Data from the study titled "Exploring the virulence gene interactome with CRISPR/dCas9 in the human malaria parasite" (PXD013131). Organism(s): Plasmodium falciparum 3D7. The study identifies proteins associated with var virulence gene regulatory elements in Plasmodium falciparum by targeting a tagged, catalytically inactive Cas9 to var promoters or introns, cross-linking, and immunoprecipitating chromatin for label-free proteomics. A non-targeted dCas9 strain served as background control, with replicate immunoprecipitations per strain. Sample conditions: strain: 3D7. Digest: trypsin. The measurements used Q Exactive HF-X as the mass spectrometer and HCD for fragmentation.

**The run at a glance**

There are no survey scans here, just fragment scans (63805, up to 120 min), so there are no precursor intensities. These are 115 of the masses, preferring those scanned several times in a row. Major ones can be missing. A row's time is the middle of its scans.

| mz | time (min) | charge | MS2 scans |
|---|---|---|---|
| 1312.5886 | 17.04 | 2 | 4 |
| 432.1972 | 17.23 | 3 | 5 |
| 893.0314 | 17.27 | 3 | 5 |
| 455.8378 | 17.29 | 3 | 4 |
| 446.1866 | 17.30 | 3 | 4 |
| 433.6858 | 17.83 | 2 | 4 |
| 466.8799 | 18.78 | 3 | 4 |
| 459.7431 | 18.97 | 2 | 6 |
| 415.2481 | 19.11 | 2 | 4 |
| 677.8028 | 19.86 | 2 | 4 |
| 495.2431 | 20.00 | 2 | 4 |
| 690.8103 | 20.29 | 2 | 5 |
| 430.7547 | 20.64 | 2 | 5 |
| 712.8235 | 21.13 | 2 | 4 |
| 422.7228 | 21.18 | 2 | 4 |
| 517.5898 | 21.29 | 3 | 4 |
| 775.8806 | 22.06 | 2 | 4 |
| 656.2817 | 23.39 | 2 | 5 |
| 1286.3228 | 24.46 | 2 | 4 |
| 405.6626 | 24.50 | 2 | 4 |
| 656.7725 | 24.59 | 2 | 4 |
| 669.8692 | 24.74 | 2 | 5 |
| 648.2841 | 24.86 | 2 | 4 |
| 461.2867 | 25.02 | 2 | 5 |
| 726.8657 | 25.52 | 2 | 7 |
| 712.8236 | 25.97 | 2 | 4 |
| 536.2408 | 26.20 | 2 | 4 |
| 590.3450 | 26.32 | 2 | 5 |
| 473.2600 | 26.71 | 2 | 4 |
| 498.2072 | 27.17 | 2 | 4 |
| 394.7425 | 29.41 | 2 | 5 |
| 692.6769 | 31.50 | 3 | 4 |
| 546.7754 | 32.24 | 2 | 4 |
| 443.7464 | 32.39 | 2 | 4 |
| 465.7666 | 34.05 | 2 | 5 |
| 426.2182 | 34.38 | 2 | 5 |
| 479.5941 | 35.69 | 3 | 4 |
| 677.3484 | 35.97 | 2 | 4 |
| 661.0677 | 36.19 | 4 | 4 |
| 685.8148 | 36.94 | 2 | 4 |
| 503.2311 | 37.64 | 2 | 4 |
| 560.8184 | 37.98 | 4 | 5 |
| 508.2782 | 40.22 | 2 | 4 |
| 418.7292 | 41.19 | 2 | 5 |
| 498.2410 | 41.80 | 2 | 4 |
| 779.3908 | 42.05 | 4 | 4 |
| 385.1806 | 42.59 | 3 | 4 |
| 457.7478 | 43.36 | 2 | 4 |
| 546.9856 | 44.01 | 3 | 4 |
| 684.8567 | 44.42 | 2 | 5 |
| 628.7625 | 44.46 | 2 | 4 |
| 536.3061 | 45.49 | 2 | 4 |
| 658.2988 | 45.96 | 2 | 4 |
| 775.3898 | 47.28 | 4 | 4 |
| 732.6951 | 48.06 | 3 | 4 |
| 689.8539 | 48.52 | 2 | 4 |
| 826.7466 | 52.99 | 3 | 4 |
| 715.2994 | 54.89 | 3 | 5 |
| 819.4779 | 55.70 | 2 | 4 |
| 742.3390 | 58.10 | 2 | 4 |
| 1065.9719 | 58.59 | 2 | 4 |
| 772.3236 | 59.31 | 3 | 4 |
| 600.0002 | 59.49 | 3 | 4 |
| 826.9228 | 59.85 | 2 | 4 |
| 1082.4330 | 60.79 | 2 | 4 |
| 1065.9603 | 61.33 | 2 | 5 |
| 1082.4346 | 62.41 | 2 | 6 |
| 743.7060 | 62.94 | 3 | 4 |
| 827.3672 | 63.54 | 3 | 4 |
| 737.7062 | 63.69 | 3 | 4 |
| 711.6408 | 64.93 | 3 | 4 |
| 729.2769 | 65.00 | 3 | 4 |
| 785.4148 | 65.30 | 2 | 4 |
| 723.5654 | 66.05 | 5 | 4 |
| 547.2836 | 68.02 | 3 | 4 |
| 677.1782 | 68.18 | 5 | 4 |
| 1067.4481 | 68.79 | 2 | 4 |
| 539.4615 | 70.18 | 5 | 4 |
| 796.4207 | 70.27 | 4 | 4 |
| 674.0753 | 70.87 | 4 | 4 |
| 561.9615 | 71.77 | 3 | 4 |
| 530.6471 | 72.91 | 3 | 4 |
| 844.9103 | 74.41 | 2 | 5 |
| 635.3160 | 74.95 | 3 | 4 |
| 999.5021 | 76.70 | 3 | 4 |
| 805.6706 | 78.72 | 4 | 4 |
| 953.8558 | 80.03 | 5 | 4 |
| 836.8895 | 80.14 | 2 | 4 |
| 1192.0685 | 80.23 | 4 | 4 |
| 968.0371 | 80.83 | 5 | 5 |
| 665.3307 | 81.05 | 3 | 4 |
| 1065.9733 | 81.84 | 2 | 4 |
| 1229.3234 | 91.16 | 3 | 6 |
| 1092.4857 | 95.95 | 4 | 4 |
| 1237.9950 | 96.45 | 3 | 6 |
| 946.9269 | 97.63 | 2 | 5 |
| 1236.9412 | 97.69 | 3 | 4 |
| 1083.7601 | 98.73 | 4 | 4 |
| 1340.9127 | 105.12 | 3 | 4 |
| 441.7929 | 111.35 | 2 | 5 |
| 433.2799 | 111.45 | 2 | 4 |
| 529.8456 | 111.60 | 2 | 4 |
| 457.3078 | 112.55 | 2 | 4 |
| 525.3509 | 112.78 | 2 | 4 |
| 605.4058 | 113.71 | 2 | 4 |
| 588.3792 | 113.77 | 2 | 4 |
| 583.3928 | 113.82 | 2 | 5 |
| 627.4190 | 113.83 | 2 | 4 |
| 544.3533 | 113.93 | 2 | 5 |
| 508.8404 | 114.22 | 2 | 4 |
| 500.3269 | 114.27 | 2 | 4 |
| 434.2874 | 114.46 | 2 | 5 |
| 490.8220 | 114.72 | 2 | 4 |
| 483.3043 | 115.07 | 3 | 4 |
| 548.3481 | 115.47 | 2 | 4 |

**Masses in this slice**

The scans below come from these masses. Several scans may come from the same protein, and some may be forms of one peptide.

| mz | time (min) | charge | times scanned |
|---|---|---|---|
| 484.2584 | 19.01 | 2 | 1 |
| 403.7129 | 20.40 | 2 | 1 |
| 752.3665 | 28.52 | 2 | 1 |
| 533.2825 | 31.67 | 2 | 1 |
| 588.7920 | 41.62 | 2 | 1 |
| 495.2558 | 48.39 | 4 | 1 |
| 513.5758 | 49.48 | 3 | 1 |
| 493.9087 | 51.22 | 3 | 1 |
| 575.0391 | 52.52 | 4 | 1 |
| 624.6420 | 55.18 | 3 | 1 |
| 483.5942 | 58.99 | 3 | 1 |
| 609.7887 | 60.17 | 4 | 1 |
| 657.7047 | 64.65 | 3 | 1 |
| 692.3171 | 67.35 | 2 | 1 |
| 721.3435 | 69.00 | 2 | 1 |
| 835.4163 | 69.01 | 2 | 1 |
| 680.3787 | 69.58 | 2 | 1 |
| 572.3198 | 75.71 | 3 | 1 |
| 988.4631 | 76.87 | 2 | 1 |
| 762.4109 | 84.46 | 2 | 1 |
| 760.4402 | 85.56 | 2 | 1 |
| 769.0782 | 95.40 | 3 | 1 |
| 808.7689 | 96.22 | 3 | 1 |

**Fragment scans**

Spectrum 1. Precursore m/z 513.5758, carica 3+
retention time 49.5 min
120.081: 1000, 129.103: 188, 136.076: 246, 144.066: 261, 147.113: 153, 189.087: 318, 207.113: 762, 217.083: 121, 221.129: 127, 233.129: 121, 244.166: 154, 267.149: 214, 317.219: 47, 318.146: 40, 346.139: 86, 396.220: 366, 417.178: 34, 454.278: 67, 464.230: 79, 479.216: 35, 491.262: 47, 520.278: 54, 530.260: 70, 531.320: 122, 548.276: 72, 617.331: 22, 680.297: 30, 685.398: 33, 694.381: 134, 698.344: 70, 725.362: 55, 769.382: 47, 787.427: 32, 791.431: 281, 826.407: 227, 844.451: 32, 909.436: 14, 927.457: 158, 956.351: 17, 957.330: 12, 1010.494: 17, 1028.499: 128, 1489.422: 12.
Potential peptides: {"DTFFTTGADEHGLK": "99%"}
Protein: methionine--tRNA ligase (PF3D7_1034900, Q8IJ60)
Assignments:
147.11: y1
317.22: y3
454.28: y4
698.34: y6
769.38: y7
826.41: y8
927.46: y9
464.23: y9²⁺
1028.50: y10
217.08: b2
129.10: y1-H2O
909.44: y9-H2O
1010.49: y10-H2O
346.14: b3-H2O
189.09: a2
120.08: Imm-F

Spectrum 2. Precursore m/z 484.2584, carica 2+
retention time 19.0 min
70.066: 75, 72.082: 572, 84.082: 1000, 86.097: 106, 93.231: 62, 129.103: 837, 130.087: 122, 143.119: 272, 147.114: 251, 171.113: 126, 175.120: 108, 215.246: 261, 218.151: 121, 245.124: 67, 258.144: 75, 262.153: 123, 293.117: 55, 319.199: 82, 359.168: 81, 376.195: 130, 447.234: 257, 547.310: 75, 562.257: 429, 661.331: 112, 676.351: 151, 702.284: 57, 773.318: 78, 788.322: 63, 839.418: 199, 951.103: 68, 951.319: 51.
Potential peptides: {"KYEVETAK": "99%"}
Protein: methionine--tRNA ligase (PF3D7_1034900, Q8IJ60)
Assignments:
147.11: y1
218.15: y2
319.20: y3
547.31: y5
676.35: y6
839.42: y7
129.10: y1-H2O
130.09: y1-NH3
72.08: Imm-V
84.08: Imm-K-NH3

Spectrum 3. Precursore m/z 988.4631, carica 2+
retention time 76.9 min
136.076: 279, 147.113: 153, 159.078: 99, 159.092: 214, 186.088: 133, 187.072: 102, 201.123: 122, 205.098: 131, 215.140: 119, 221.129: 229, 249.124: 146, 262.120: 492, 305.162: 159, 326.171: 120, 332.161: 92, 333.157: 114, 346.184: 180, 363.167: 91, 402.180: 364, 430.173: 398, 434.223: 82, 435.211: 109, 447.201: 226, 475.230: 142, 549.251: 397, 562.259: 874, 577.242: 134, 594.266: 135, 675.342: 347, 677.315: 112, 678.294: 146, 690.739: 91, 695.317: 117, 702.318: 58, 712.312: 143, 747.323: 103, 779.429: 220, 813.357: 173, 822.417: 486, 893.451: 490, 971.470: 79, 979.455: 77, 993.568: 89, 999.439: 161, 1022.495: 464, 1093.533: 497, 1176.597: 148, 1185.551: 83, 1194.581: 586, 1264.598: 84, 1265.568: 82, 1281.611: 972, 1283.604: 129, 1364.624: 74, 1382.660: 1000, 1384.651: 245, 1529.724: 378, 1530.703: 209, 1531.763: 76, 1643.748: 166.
Potential peptides: {"FGGANFTSTAEAFISENGR": "99%"}
Protein: Proline--tRNA ligase (proRS, Q8I5R7)
Assignments:
346.18: y3
475.23: y4
562.26: y5
675.34: y6
822.42: y7
893.45: y8
1022.50: y9
1093.53: y10
1194.58: y11
1281.61: y12
1382.66: y13
1529.72: y14
205.10: b2
262.12: b3
333.16: b4
447.20: b5
594.27: b6
695.32: b7
430.17: b5-NH3
577.24: b6-NH3
678.29: b7-NH3
305.16: a4
979.46: precursor-H2O²⁺
186.09: int. AN
201.12: int. IS
221.13: int. FT-CO
249.12: int. FT
363.17: int. NFT

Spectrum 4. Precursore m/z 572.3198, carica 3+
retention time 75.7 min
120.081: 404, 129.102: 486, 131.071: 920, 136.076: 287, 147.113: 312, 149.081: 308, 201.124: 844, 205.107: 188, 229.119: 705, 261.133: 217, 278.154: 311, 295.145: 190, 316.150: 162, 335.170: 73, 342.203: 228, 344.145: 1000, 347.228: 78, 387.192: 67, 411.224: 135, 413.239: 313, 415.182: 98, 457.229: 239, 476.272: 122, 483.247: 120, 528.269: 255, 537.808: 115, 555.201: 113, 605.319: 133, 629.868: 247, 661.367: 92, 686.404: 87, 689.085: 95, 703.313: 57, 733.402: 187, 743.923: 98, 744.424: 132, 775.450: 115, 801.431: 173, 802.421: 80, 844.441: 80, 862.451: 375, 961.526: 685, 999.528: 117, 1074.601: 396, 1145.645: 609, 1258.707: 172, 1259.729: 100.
Potential peptides: {"IDDIIAIVEKEESIK": "99%"}
Protein: Uncharacterized protein (PF3D7_1026000, Q8IJE1)
Assignments:
147.11: y1
347.23: y3
476.27: y4
605.32: y5
733.40: y6
862.45: y7
961.53: y8
1074.60: y9
537.81: y9²⁺
1145.65: y10
1258.71: y11
629.87: y11²⁺
686.40: y12²⁺
743.92: y13²⁺
801.43: y14²⁺
229.12: b2
344.15: b3
457.23: b4
129.10: y1-H2O
844.44: y7-H2O
201.12: a2
316.15: a3
342.20: int. DII
413.24: int. DIIA
744.42: y13²⁺ isotope

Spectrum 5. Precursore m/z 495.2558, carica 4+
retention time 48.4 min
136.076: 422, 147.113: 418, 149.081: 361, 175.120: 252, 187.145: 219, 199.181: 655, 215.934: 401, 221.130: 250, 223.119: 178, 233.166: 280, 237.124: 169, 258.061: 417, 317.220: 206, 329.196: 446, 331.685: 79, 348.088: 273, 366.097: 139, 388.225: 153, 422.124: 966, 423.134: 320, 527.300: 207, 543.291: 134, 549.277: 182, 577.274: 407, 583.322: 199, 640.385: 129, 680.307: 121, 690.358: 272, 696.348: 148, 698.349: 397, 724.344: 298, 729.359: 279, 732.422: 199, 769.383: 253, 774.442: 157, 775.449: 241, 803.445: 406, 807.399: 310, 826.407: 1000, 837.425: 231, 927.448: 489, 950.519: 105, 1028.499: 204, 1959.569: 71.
Against scan 1, the neutral mass is about 439.29 Da heavier. Recurring here: that scan's y1, y3, y6, y7, y8, y9 and y10.
Potential peptides: {"IIGRDTFFTTGADEHGLK": "99%"}
Protein: methionine--tRNA ligase (PF3D7_1034900, Q8IJ60)
Assignments:
147.11: y1
317.22: y3
583.32: y5
698.35: y6
769.38: y7
826.41: y8
927.45: y9
1028.50: y10
803.45: b7
950.52: b8
199.18: a2
775.45: a7

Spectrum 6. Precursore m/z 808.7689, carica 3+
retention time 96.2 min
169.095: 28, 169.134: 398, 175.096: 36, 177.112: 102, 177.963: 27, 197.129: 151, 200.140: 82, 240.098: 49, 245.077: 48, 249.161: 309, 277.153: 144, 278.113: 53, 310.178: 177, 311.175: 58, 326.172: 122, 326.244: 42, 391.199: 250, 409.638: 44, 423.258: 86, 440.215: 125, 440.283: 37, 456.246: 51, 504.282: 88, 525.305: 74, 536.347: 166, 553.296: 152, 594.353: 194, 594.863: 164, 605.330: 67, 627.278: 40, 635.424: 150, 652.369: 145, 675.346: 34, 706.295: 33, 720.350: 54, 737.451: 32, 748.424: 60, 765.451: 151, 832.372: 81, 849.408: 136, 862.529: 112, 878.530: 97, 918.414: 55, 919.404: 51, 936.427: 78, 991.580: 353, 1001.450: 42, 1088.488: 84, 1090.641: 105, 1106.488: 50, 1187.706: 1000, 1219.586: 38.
Potential peptides: {"IYNLTDESTSIPVENIVLLYK": "99%"}
Protein: Ubiquitin-like domain-containing protein (PF3D7_0819600, Q8IB31)
Assignments:
310.18: y2
423.26: y3
536.35: y4
635.42: y5
862.53: y7
991.58: y8
1090.64: y9
1187.71: y10
594.35: y10²⁺
277.15: b2
391.20: b3
504.28: b4
605.33: b5
720.35: b6
849.41: b7
936.43: b8
832.37: b7-NH3
918.41: b8-H2O
919.40: b8-NH3
1106.49: b10-H2O
1219.59: b11-H2O
249.16: a2
169.13: int. PV-CO
197.13: int. PV
245.08: int. DE
278.11: int. YN
326.17: int. PVE
326.24: int. IVL
440.22: int. PVEN
440.28: int. NIVL
456.25: int. VENI
553.30: int. PVENI
652.37: int. PVENIV

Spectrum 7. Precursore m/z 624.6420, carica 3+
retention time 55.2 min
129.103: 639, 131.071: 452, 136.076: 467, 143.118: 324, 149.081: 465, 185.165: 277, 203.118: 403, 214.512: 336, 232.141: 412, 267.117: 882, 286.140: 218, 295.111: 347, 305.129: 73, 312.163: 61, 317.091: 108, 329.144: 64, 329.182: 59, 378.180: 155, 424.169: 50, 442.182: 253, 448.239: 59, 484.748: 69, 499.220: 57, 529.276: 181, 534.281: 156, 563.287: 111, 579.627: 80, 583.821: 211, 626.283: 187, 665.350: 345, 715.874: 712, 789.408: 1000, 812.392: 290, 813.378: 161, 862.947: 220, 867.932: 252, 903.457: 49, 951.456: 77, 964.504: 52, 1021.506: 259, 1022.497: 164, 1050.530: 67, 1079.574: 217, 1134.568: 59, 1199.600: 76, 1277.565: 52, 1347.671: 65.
Potential peptides: {"M[+15.9949]FFTYVVRPGEAPEGR": "99%"}
Protein: Glideosome associated protein with multiple membrane spans 1 (PF3D7_1323700, Q8IE80)
Assignments:
232.14: y2
529.28: y5
812.39: y8
484.75: y9²⁺
534.28: y10²⁺
583.82: y11²⁺
665.35: y12²⁺
715.87: y13²⁺
789.41: y14²⁺
862.95: y15²⁺
295.11: b2
442.18: b3
951.46: y9-NH3
1050.53: y10-NH3
378.18: b3-CH4SO
424.17: b3-H2O
267.12: a2
136.08: Imm-Y

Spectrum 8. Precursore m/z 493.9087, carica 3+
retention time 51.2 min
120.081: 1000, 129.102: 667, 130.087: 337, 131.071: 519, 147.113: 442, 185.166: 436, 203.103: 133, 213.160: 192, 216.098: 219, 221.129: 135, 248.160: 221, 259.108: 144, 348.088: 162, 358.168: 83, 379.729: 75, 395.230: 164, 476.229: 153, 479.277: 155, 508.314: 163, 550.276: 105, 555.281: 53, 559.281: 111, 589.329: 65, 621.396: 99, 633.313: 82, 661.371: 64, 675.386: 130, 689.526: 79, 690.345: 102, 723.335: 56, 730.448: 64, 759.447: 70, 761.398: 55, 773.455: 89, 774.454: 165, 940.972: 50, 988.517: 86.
Potential peptides: {"NTFEDDHIIFTK": "99%"}
Protein: 60S ribosomal subunit protein L24, putative (PF3D7_0506100, Q8I441)
Assignments:
147.11: y1
248.16: y2
395.23: y3
508.31: y4
621.40: y5
379.73: y6²⁺
988.52: y8
559.28: y9²⁺
216.10: b2
129.10: y1-H2O
130.09: y1-NH3
550.28: y9-H2O²⁺
120.08: Imm-F

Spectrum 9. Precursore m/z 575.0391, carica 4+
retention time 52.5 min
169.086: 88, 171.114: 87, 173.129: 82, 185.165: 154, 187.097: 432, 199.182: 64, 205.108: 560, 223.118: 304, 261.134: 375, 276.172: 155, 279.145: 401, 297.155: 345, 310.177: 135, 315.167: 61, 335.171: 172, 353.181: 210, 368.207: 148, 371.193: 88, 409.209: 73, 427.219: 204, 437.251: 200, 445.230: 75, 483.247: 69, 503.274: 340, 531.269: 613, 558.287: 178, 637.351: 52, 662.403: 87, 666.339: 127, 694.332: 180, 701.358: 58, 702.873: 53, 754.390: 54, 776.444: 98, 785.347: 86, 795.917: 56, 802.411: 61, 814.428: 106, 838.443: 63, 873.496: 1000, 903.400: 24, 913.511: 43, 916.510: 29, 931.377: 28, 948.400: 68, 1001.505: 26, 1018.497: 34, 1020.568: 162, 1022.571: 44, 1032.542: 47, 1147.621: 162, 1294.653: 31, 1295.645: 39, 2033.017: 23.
Potential peptides: {"RPNYYPSNSAPHVIDYIYK": "90%"}
Protein: Lysine-rich membrane-associated PHISTb protein (PF3D7_0532400, Q8I3F0)
Assignments:
310.18: y2
701.36: y5
814.43: y6
913.51: y7
1147.62: y9
802.41: y14²⁺
368.21: b3
531.27: b4
694.33: b5
1032.54: y8-H2O
503.27: a4
666.34: a5

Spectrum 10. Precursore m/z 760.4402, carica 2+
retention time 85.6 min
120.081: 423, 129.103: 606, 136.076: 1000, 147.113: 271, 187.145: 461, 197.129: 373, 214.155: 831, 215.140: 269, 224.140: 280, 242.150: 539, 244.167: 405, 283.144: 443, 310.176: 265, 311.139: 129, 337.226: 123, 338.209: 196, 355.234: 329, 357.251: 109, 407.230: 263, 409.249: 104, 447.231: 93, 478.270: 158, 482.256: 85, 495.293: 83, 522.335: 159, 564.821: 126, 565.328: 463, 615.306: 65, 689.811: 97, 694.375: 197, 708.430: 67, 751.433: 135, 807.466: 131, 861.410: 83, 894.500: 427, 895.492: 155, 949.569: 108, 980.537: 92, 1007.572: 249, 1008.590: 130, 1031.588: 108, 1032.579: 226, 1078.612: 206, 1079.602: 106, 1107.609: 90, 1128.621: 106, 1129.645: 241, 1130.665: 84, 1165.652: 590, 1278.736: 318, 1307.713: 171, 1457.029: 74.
Potential peptides: {"QLISALSLGDLVYK": "99%"}
Protein: Translational activator GCN1, putative (PF3D7_1305300, C0H5A0)
Assignments:
147.11: y1
310.18: y2
409.25: y3
522.34: y4
694.38: y6
807.47: y7
894.50: y8
1007.57: y9
1078.61: y10
1165.65: y11
1278.74: y12
242.15: b2
355.23: b3
129.10: y1-H2O
224.14: b2-H2O
337.23: b3-H2O
338.21: b3-NH3
495.29: b5-H2O
980.54: b10-H2O
214.16: a2
751.43: precursor-H2O²⁺
136.08: Imm-Y

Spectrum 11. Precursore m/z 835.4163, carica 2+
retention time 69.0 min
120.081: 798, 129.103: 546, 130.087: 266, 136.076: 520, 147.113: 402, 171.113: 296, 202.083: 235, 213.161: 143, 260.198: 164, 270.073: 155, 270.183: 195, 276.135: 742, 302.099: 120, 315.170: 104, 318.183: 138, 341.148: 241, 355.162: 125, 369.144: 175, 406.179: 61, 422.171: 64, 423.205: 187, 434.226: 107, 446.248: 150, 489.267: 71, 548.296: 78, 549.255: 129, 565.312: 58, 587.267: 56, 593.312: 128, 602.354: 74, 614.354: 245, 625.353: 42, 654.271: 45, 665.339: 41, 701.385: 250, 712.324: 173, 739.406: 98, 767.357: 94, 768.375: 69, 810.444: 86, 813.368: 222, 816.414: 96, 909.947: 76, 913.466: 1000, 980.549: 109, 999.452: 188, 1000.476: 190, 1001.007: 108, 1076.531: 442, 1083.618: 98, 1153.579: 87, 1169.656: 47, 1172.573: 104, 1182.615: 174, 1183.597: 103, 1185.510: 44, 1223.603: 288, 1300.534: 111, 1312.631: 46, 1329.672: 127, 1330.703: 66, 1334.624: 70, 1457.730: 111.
Potential peptides: {"AVFQFYPDSPEQIK picked at isotope +1": "99%"}
Protein: 18S rRNA (Guanine-N(7))-methyltransferase, putative (PF3D7_0522300, C0H4F7)
Assignments:
147.11: y1
260.20: y2
614.35: y5
701.39: y6
816.41: y7
913.47: y8
1076.53: y9
1223.60: y10
171.11: b2
318.18: b3
593.31: b5
129.10: y1-H2O
130.09: y1-NH3
1334.62: y11-NH3
565.31: a5
276.14: int. FQ
355.16: int. PEQ
423.21: int. FQF
120.08: Imm-F
136.08: Imm-Y

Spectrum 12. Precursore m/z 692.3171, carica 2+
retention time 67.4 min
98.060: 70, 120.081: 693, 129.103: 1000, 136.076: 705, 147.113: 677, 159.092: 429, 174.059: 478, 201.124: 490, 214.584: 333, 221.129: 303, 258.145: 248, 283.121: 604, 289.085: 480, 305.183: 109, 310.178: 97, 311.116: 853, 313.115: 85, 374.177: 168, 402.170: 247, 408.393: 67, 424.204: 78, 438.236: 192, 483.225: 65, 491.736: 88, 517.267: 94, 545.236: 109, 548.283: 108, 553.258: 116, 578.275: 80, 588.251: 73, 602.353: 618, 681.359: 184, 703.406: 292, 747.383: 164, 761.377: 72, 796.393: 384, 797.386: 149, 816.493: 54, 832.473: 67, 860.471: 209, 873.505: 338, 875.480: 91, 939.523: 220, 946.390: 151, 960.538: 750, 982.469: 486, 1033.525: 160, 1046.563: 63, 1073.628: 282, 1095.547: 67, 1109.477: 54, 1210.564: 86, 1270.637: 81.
Potential peptides: {"[+42.0106]-MDLWDKDYQK": "99%"}
Protein: SNARE protein, putative (PF3D7_0530100, Q8I3G6)
Assignments:
147.11: y1
438.24: y3
553.26: y4
681.36: y5
796.39: y6
982.47: y7
491.74: y7²⁺
1095.55: y8
548.28: y8²⁺
1210.56: y9
174.06: b1
289.09: b2
402.17: b3
588.25: b4
946.39: b7
1109.48: b8
129.10: y1-H2O
258.15: y2-NH3
483.23: y7-NH3²⁺
374.18: a3
545.24: int. WDKD
136.08: Imm-Y
159.09: Imm-W

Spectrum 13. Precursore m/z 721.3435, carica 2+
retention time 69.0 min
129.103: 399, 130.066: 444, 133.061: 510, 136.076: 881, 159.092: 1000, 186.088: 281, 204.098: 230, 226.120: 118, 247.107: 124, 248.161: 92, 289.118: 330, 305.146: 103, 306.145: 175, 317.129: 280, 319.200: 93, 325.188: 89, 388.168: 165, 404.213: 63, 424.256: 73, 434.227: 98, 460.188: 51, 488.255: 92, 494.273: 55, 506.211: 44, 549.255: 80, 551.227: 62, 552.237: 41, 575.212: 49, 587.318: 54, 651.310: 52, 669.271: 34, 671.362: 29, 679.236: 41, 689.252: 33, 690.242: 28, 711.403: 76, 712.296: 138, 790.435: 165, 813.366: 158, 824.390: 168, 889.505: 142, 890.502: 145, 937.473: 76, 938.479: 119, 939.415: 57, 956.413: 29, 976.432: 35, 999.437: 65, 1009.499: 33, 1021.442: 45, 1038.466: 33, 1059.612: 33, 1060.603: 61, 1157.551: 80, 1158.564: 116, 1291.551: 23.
Potential peptides: {"NAMAYYGPAVVTAN": "99%"}
Protein: Glideosome associated protein with multiple membrane spans 1 (PF3D7_1323700, Q8IE80)
Assignments:
133.06: y1
204.10: y2
305.15: y3
404.21: y4
671.36: y7
186.09: b2
317.13: b3
388.17: b4
551.23: b5
939.42: b9
1038.47: b10
1021.44: b10-NH3
226.12: int. GPA
325.19: int. GPAV
136.08: Imm-Y

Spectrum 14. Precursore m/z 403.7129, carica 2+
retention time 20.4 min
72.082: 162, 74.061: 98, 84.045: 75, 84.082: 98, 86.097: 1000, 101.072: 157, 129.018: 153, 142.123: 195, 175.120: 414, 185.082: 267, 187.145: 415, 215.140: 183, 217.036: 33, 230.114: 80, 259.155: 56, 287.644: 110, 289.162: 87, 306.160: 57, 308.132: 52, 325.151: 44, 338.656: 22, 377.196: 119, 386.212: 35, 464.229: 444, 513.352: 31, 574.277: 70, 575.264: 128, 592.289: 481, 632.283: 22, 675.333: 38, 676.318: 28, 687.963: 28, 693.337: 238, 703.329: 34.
Potential peptides: {"LTQSAMR": "99%"}
Protein: Glideosome associated protein with multiple membrane spans 1 (PF3D7_1323700, Q8IE80)
Assignments:
175.12: y1
306.16: y2
377.20: y3
464.23: y4
592.29: y5
693.34: y6
215.14: b2
574.28: y5-H2O
575.26: y5-NH3
287.64: y5-H2O²⁺
675.33: y6-H2O
338.66: y6-NH3²⁺
187.15: a2
230.11: int. TQ
74.06: Imm-T
84.05: Imm-Q-NH3
86.10: Imm-L/I
101.07: Imm-Q

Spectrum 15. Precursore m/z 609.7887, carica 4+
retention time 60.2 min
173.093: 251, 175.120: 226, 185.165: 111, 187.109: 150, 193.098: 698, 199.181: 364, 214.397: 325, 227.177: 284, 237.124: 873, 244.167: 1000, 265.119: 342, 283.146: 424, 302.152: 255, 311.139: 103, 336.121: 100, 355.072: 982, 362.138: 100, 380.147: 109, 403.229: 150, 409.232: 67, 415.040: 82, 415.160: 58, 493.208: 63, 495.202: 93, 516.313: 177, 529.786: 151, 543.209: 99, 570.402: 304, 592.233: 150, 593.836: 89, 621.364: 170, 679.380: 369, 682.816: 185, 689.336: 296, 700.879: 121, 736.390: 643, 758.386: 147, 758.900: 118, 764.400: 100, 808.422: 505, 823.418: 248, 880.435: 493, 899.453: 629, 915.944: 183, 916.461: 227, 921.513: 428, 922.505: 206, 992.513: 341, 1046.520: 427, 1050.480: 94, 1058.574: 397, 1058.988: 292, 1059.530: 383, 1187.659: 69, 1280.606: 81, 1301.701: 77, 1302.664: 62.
Potential peptides: {"VGYGDNADEDVDKHIEYLVER": "99%"}
Protein: Lysine-rich membrane-associated PHISTb protein (PF3D7_0532400, Q8I3F0)
Assignments:
175.12: y1
403.23: y3
516.31: y4
679.38: y5
808.42: y6
921.51: y7
1058.57: y8
529.79: y8²⁺
593.84: y9²⁺
1301.70: y10
700.88: y11²⁺
758.39: y12²⁺
880.44: y14²⁺
915.94: y15²⁺
1058.99: y18²⁺
1050.48: y18-NH3²⁺
302.15: b3-H2O
336.12: int. YGD

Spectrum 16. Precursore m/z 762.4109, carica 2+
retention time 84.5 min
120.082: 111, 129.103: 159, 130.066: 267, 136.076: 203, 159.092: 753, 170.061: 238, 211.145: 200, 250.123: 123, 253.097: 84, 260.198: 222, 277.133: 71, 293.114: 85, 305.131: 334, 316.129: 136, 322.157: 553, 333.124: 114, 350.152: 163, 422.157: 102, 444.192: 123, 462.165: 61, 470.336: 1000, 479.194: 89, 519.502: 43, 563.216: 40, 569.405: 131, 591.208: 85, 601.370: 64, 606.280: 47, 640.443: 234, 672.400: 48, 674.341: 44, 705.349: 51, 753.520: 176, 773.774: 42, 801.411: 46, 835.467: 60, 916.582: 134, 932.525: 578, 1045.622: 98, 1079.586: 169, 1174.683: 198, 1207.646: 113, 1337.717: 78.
Potential peptides: {"WYEEYLAVPIIK": "99%"}
Protein: Proline--tRNA ligase (proRS, Q8I5R7)
Assignments:
260.20: y2
470.34: y4
569.41: y5
640.44: y6
753.52: y7
916.58: y8
1045.62: y9
1174.68: y10
350.15: b2
479.19: b3
129.10: y1-H2O
322.16: a2
211.15: int. PI
293.11: int. YE
422.16: int. YEE
136.08: Imm-Y
159.09: Imm-W

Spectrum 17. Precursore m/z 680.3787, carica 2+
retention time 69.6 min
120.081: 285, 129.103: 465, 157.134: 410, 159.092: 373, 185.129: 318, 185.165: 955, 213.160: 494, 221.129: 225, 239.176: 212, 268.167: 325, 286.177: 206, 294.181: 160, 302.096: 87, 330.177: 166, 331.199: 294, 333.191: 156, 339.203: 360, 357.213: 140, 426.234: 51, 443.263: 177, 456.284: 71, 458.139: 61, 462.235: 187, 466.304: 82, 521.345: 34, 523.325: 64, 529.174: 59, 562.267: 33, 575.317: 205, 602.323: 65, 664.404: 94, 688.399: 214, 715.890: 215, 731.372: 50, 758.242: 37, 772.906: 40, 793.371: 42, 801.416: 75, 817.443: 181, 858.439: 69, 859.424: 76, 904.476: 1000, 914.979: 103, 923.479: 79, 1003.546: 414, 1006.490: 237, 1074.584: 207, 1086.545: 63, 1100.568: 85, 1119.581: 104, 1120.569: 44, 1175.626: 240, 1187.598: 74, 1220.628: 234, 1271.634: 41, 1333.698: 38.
Potential peptides: {"ALTAVSELIESAR": "99%"}
Protein: Karyopherin beta (PF3D7_0524000, Q8I3M5)
Assignments:
333.19: y3
462.24: y4
575.32: y5
688.40: y6
817.44: y7
904.48: y8
1003.55: y9
1074.58: y10
1175.63: y11
185.13: b2
286.18: b3
357.21: b4
456.28: b5
268.17: b3-H2O
339.20: b4-H2O
157.13: a2

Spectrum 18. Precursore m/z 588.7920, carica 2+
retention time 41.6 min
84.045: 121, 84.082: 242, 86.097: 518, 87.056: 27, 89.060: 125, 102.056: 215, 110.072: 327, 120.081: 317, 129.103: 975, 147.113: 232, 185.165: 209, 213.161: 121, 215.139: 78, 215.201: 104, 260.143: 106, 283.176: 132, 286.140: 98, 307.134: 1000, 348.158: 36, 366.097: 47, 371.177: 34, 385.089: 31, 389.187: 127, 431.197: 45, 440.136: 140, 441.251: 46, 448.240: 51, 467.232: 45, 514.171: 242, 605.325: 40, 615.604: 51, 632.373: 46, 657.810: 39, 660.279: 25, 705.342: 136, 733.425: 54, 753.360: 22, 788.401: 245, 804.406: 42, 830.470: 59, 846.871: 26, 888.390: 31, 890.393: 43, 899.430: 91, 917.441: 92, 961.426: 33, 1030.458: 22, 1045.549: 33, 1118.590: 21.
Potential peptides: {"MKEPSYFFK": "99%"}
Protein: methionine--tRNA ligase (PF3D7_1034900, Q8IJ60)
Assignments:
147.11: y1
441.25: y3
788.40: y6
917.44: y7
1045.55: y8
260.14: b2
389.19: b3
129.10: y1-H2O
899.43: y7-H2O
371.18: b3-H2O
84.05: Imm-E-H2O
84.08: Imm-K-NH3
102.06: Imm-E
120.08: Imm-F

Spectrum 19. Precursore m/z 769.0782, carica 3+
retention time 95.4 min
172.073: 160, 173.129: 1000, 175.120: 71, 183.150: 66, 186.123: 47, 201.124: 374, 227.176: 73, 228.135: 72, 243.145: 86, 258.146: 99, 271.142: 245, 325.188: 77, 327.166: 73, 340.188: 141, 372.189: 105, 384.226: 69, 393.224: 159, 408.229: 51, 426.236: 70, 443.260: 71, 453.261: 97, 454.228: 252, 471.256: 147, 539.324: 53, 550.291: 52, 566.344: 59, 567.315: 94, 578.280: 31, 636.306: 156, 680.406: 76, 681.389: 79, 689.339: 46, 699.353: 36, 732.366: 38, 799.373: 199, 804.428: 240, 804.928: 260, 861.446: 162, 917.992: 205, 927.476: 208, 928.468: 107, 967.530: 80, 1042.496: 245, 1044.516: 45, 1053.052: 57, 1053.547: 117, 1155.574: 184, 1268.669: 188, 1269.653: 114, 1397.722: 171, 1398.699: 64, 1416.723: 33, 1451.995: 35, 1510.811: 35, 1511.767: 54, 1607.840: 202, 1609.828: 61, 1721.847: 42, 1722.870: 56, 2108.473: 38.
Potential peptides: {"SLGNVINPLEIIDKYGADAFR": "99%"}
Protein: methionine--tRNA ligase (PF3D7_1034900, Q8IJ60)
Assignments:
175.12: y1
393.22: y3
636.31: y6
799.37: y7
927.48: y8
1042.50: y9
1155.57: y10
1268.67: y11
1397.72: y12
699.35: y12²⁺
1510.81: y13
1607.84: y14
804.43: y14²⁺
861.45: y15²⁺
917.99: y16²⁺
967.53: y17²⁺
1053.05: y19²⁺
201.12: b2
258.15: b3
372.19: b4
471.26: b5
454.23: b5-NH3
567.32: b6-NH3
173.13: a2
443.26: a5
172.07: int. GN
227.18: int. II
228.14: int. IN
271.14: int. GNV
325.19: int. INP
340.19: int. PLE
384.23: int. LGNV
804.93: y14²⁺ isotope
1053.55: y19²⁺ isotope

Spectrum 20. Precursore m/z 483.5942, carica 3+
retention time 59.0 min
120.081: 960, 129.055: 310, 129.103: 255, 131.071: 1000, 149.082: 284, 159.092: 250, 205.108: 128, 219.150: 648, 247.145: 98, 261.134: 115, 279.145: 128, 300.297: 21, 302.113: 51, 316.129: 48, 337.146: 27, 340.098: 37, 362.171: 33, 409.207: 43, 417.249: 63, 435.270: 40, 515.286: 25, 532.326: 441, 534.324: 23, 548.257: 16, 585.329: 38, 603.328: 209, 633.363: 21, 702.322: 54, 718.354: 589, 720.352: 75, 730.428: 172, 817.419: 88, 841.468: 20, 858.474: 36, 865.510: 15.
Potential peptides: {"WEFKQPTPFIR": "99%"}
Protein: Proline--tRNA ligase (proRS, Q8I5R7)
Assignments:
435.27: y3
532.33: y4
633.36: y5
730.43: y6
858.47: y7
316.13: b2
841.47: y7-NH3
702.32: b5-NH3
120.08: Imm-F
159.09: Imm-W

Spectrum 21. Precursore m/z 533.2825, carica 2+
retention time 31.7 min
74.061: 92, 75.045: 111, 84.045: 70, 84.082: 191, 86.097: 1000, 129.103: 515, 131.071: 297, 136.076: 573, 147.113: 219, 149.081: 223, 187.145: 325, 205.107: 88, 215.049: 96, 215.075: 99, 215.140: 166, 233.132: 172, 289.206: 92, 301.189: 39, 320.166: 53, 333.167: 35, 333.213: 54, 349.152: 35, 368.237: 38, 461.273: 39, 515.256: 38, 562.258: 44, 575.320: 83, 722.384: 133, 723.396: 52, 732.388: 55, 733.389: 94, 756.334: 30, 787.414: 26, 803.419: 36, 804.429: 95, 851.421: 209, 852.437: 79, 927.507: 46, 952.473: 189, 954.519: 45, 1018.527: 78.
Potential peptides: {"ITEFNQSVK": "99%"}
Protein: SNARE protein, putative (PF3D7_0530100, Q8I3G6)
Assignments:
147.11: y1
333.21: y3
461.27: y4
575.32: y5
722.38: y6
851.42: y7
952.47: y8
215.14: b2
129.10: y1-H2O
187.15: a2
74.06: Imm-T
84.05: Imm-E-H2O
84.08: Imm-K-NH3
86.10: Imm-L/I

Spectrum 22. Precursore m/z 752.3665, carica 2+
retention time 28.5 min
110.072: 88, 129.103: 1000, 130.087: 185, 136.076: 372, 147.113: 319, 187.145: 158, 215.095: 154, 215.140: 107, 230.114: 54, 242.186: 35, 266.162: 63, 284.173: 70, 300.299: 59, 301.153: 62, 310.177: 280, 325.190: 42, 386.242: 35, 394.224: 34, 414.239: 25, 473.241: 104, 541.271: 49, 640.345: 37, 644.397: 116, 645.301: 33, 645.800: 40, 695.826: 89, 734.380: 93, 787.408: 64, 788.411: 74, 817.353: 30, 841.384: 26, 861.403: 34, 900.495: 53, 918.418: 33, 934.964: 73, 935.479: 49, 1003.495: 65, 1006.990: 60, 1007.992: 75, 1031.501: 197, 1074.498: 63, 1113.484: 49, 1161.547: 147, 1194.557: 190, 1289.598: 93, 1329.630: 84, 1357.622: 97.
Against scan 14, the neutral mass is about 697.31 Da heavier. Shared peaks include that scan's b2. Shifted by that mass: scan 14's y3 to 1074.50 (y8 here), y4 to 1161.55 (y9 here), y5 to 1289.60 (y10 here).
Potential peptides: {"LTQSAMRNEYYK": "99%"}
Protein: Glideosome associated protein with multiple membrane spans 1 (PF3D7_1323700, Q8IE80)
Assignments:
147.11: y1
310.18: y2
473.24: y3
1074.50: y8
1161.55: y9
1289.60: y10
645.30: y10²⁺
695.83: y11²⁺
215.14: b2
788.41: b7
1031.50: b9
1194.56: b10
1357.62: b11
129.10: y1-H2O
130.09: y1-NH3
325.19: b3-H2O
187.15: a2
1329.63: a11
230.11: int. TQ
136.08: Imm-Y
645.80: y10²⁺ isotope

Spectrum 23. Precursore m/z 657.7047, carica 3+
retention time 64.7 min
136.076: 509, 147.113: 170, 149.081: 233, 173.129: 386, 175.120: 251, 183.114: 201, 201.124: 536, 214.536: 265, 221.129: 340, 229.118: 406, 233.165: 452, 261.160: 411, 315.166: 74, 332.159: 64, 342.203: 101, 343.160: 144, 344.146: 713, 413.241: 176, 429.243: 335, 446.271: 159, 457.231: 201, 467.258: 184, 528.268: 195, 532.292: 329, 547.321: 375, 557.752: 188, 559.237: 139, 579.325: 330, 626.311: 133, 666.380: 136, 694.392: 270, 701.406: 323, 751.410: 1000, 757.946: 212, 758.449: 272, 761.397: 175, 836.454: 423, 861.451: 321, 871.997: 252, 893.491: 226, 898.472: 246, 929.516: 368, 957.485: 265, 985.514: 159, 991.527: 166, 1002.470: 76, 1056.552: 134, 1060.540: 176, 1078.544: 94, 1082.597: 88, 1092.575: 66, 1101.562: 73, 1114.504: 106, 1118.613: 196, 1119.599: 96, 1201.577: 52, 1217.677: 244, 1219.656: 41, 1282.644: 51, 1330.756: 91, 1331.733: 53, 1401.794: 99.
Relative to scan 4, the neutral mass is about 256.15 Da heavier. Recurring here: that scan's b2, b3, b4 and y1. Moved by the same mass, divided by the ion's charge: that scan's y7 to 1118.61 (y9 here), y8 to 1217.68 (y10 here), y9 to 1330.76 (y11 here), y10 to 1401.79 (y12 here), y11²⁺ to 757.95 (y13²⁺ here).
Potential peptides: {"IDDIIAIVEKEESIKQK": "99%"}
Protein: Uncharacterized protein (PF3D7_1026000, Q8IJE1)
Assignments:
147.11: y1
1118.61: y9
1217.68: y10
1330.76: y11
1401.79: y12
701.41: y12²⁺
757.95: y13²⁺
872.00: y15²⁺
929.52: y16²⁺
229.12: b2
344.15: b3
457.23: b4
201.12: a2
342.20: int. DII
413.24: int. DIIA
758.45: y13²⁺ isotope

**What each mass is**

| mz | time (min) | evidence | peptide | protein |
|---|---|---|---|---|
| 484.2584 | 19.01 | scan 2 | KYEVETAK | methionine--tRNA ligase (Q8IJ60) |
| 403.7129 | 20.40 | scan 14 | LTQSAMR | Glideosome associated protein with multiple membrane spans 1 (Q8IE80) |
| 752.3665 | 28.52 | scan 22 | LTQSAMRNEYYK | Glideosome associated protein with multiple membrane spans 1 (Q8IE80) |
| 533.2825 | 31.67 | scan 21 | ITEFNQSVK | SNARE protein, putative (Q8I3G6) |
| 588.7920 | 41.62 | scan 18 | MKEPSYFFK | methionine--tRNA ligase (Q8IJ60) |
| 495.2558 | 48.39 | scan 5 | IIGRDTFFTTGADEHGLK | methionine--tRNA ligase (Q8IJ60) |
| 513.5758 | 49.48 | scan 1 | DTFFTTGADEHGLK | methionine--tRNA ligase (Q8IJ60) |
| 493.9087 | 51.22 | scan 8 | NTFEDDHIIFTK | 60S ribosomal subunit protein L24, putative (Q8I441) |
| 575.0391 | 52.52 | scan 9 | RPNYYPSNSAPHVIDYIYK | Lysine-rich membrane-associated PHISTb protein (Q8I3F0) |
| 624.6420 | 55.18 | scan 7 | M[+15.9949]FFTYVVRPGEAPEGR | Glideosome associated protein with multiple membrane spans 1 (Q8IE80) |
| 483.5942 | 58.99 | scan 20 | WEFKQPTPFIR | proRS |
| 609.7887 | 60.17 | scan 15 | VGYGDNADEDVDKHIEYLVER | Lysine-rich membrane-associated PHISTb protein (Q8I3F0) |
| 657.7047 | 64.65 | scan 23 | IDDIIAIVEKEESIKQK | Uncharacterized protein (Q8IJE1) |
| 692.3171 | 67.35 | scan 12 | [+42.0106]-MDLWDKDYQK | SNARE protein, putative (Q8I3G6) |
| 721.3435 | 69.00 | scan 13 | NAMAYYGPAVVTAN | Glideosome associated protein with multiple membrane spans 1 (Q8IE80) |
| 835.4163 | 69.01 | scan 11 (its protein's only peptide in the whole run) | AVFQFYPDSPEQIK picked at isotope +1 | 18S rRNA (Guanine-N(7))-methyltransferase, putative (C0H4F7) (rests on one peptide) |
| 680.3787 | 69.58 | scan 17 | ALTAVSELIESAR | Karyopherin beta (Q8I3M5) |
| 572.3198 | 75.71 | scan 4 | IDDIIAIVEKEESIK | Uncharacterized protein (Q8IJE1) |
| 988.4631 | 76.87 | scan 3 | FGGANFTSTAEAFISENGR | proRS |
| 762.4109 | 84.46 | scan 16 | WYEEYLAVPIIK | proRS |
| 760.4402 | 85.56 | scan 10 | QLISALSLGDLVYK | Translational activator GCN1, putative (C0H5A0) |
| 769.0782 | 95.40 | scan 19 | SLGNVINPLEIIDKYGADAFR | methionine--tRNA ligase (Q8IJ60) |
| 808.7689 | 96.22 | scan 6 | IYNLTDESTSIPVENIVLLYK | Ubiquitin-like domain-containing protein (Q8IB31) |

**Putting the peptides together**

- Scans 1, 2, 5, 18 and 19: 5 peptides of methionine--tRNA ligase (PF3D7_1034900, Q8IJ60). These scans cover residues 258-275, 376-384, 519-539 and 720-727 of its 889 residues.
- Scans 3, 16 and 20: 3 peptides of Proline--tRNA ligase (proRS, Q8I5R7). These scans cover residues 391-401, 434-445 and 454-472 of its 746 residues.
- Scans 4 and 23: 2 peptides of Uncharacterized protein (PF3D7_1026000, Q8IJE1). These scans cover residues 327-343 of its 363 residues.
- Scans 7, 13, 14 and 22: 4 peptides of Glideosome associated protein with multiple membrane spans 1 (PF3D7_1323700, Q8IE80). These scans cover residues 1-16, 258-269 and 272-285 of its 303 residues.
- Scans 9 and 15: 2 peptides of Lysine-rich membrane-associated PHISTb protein (PF3D7_0532400, Q8I3F0). These scans cover residues 332-371 of its 528 residues.
- Scans 12 and 21: 2 peptides of SNARE protein, putative (PF3D7_0530100, Q8I3G6). These scans cover residues 1-10 and 42-50 of its 225 residues.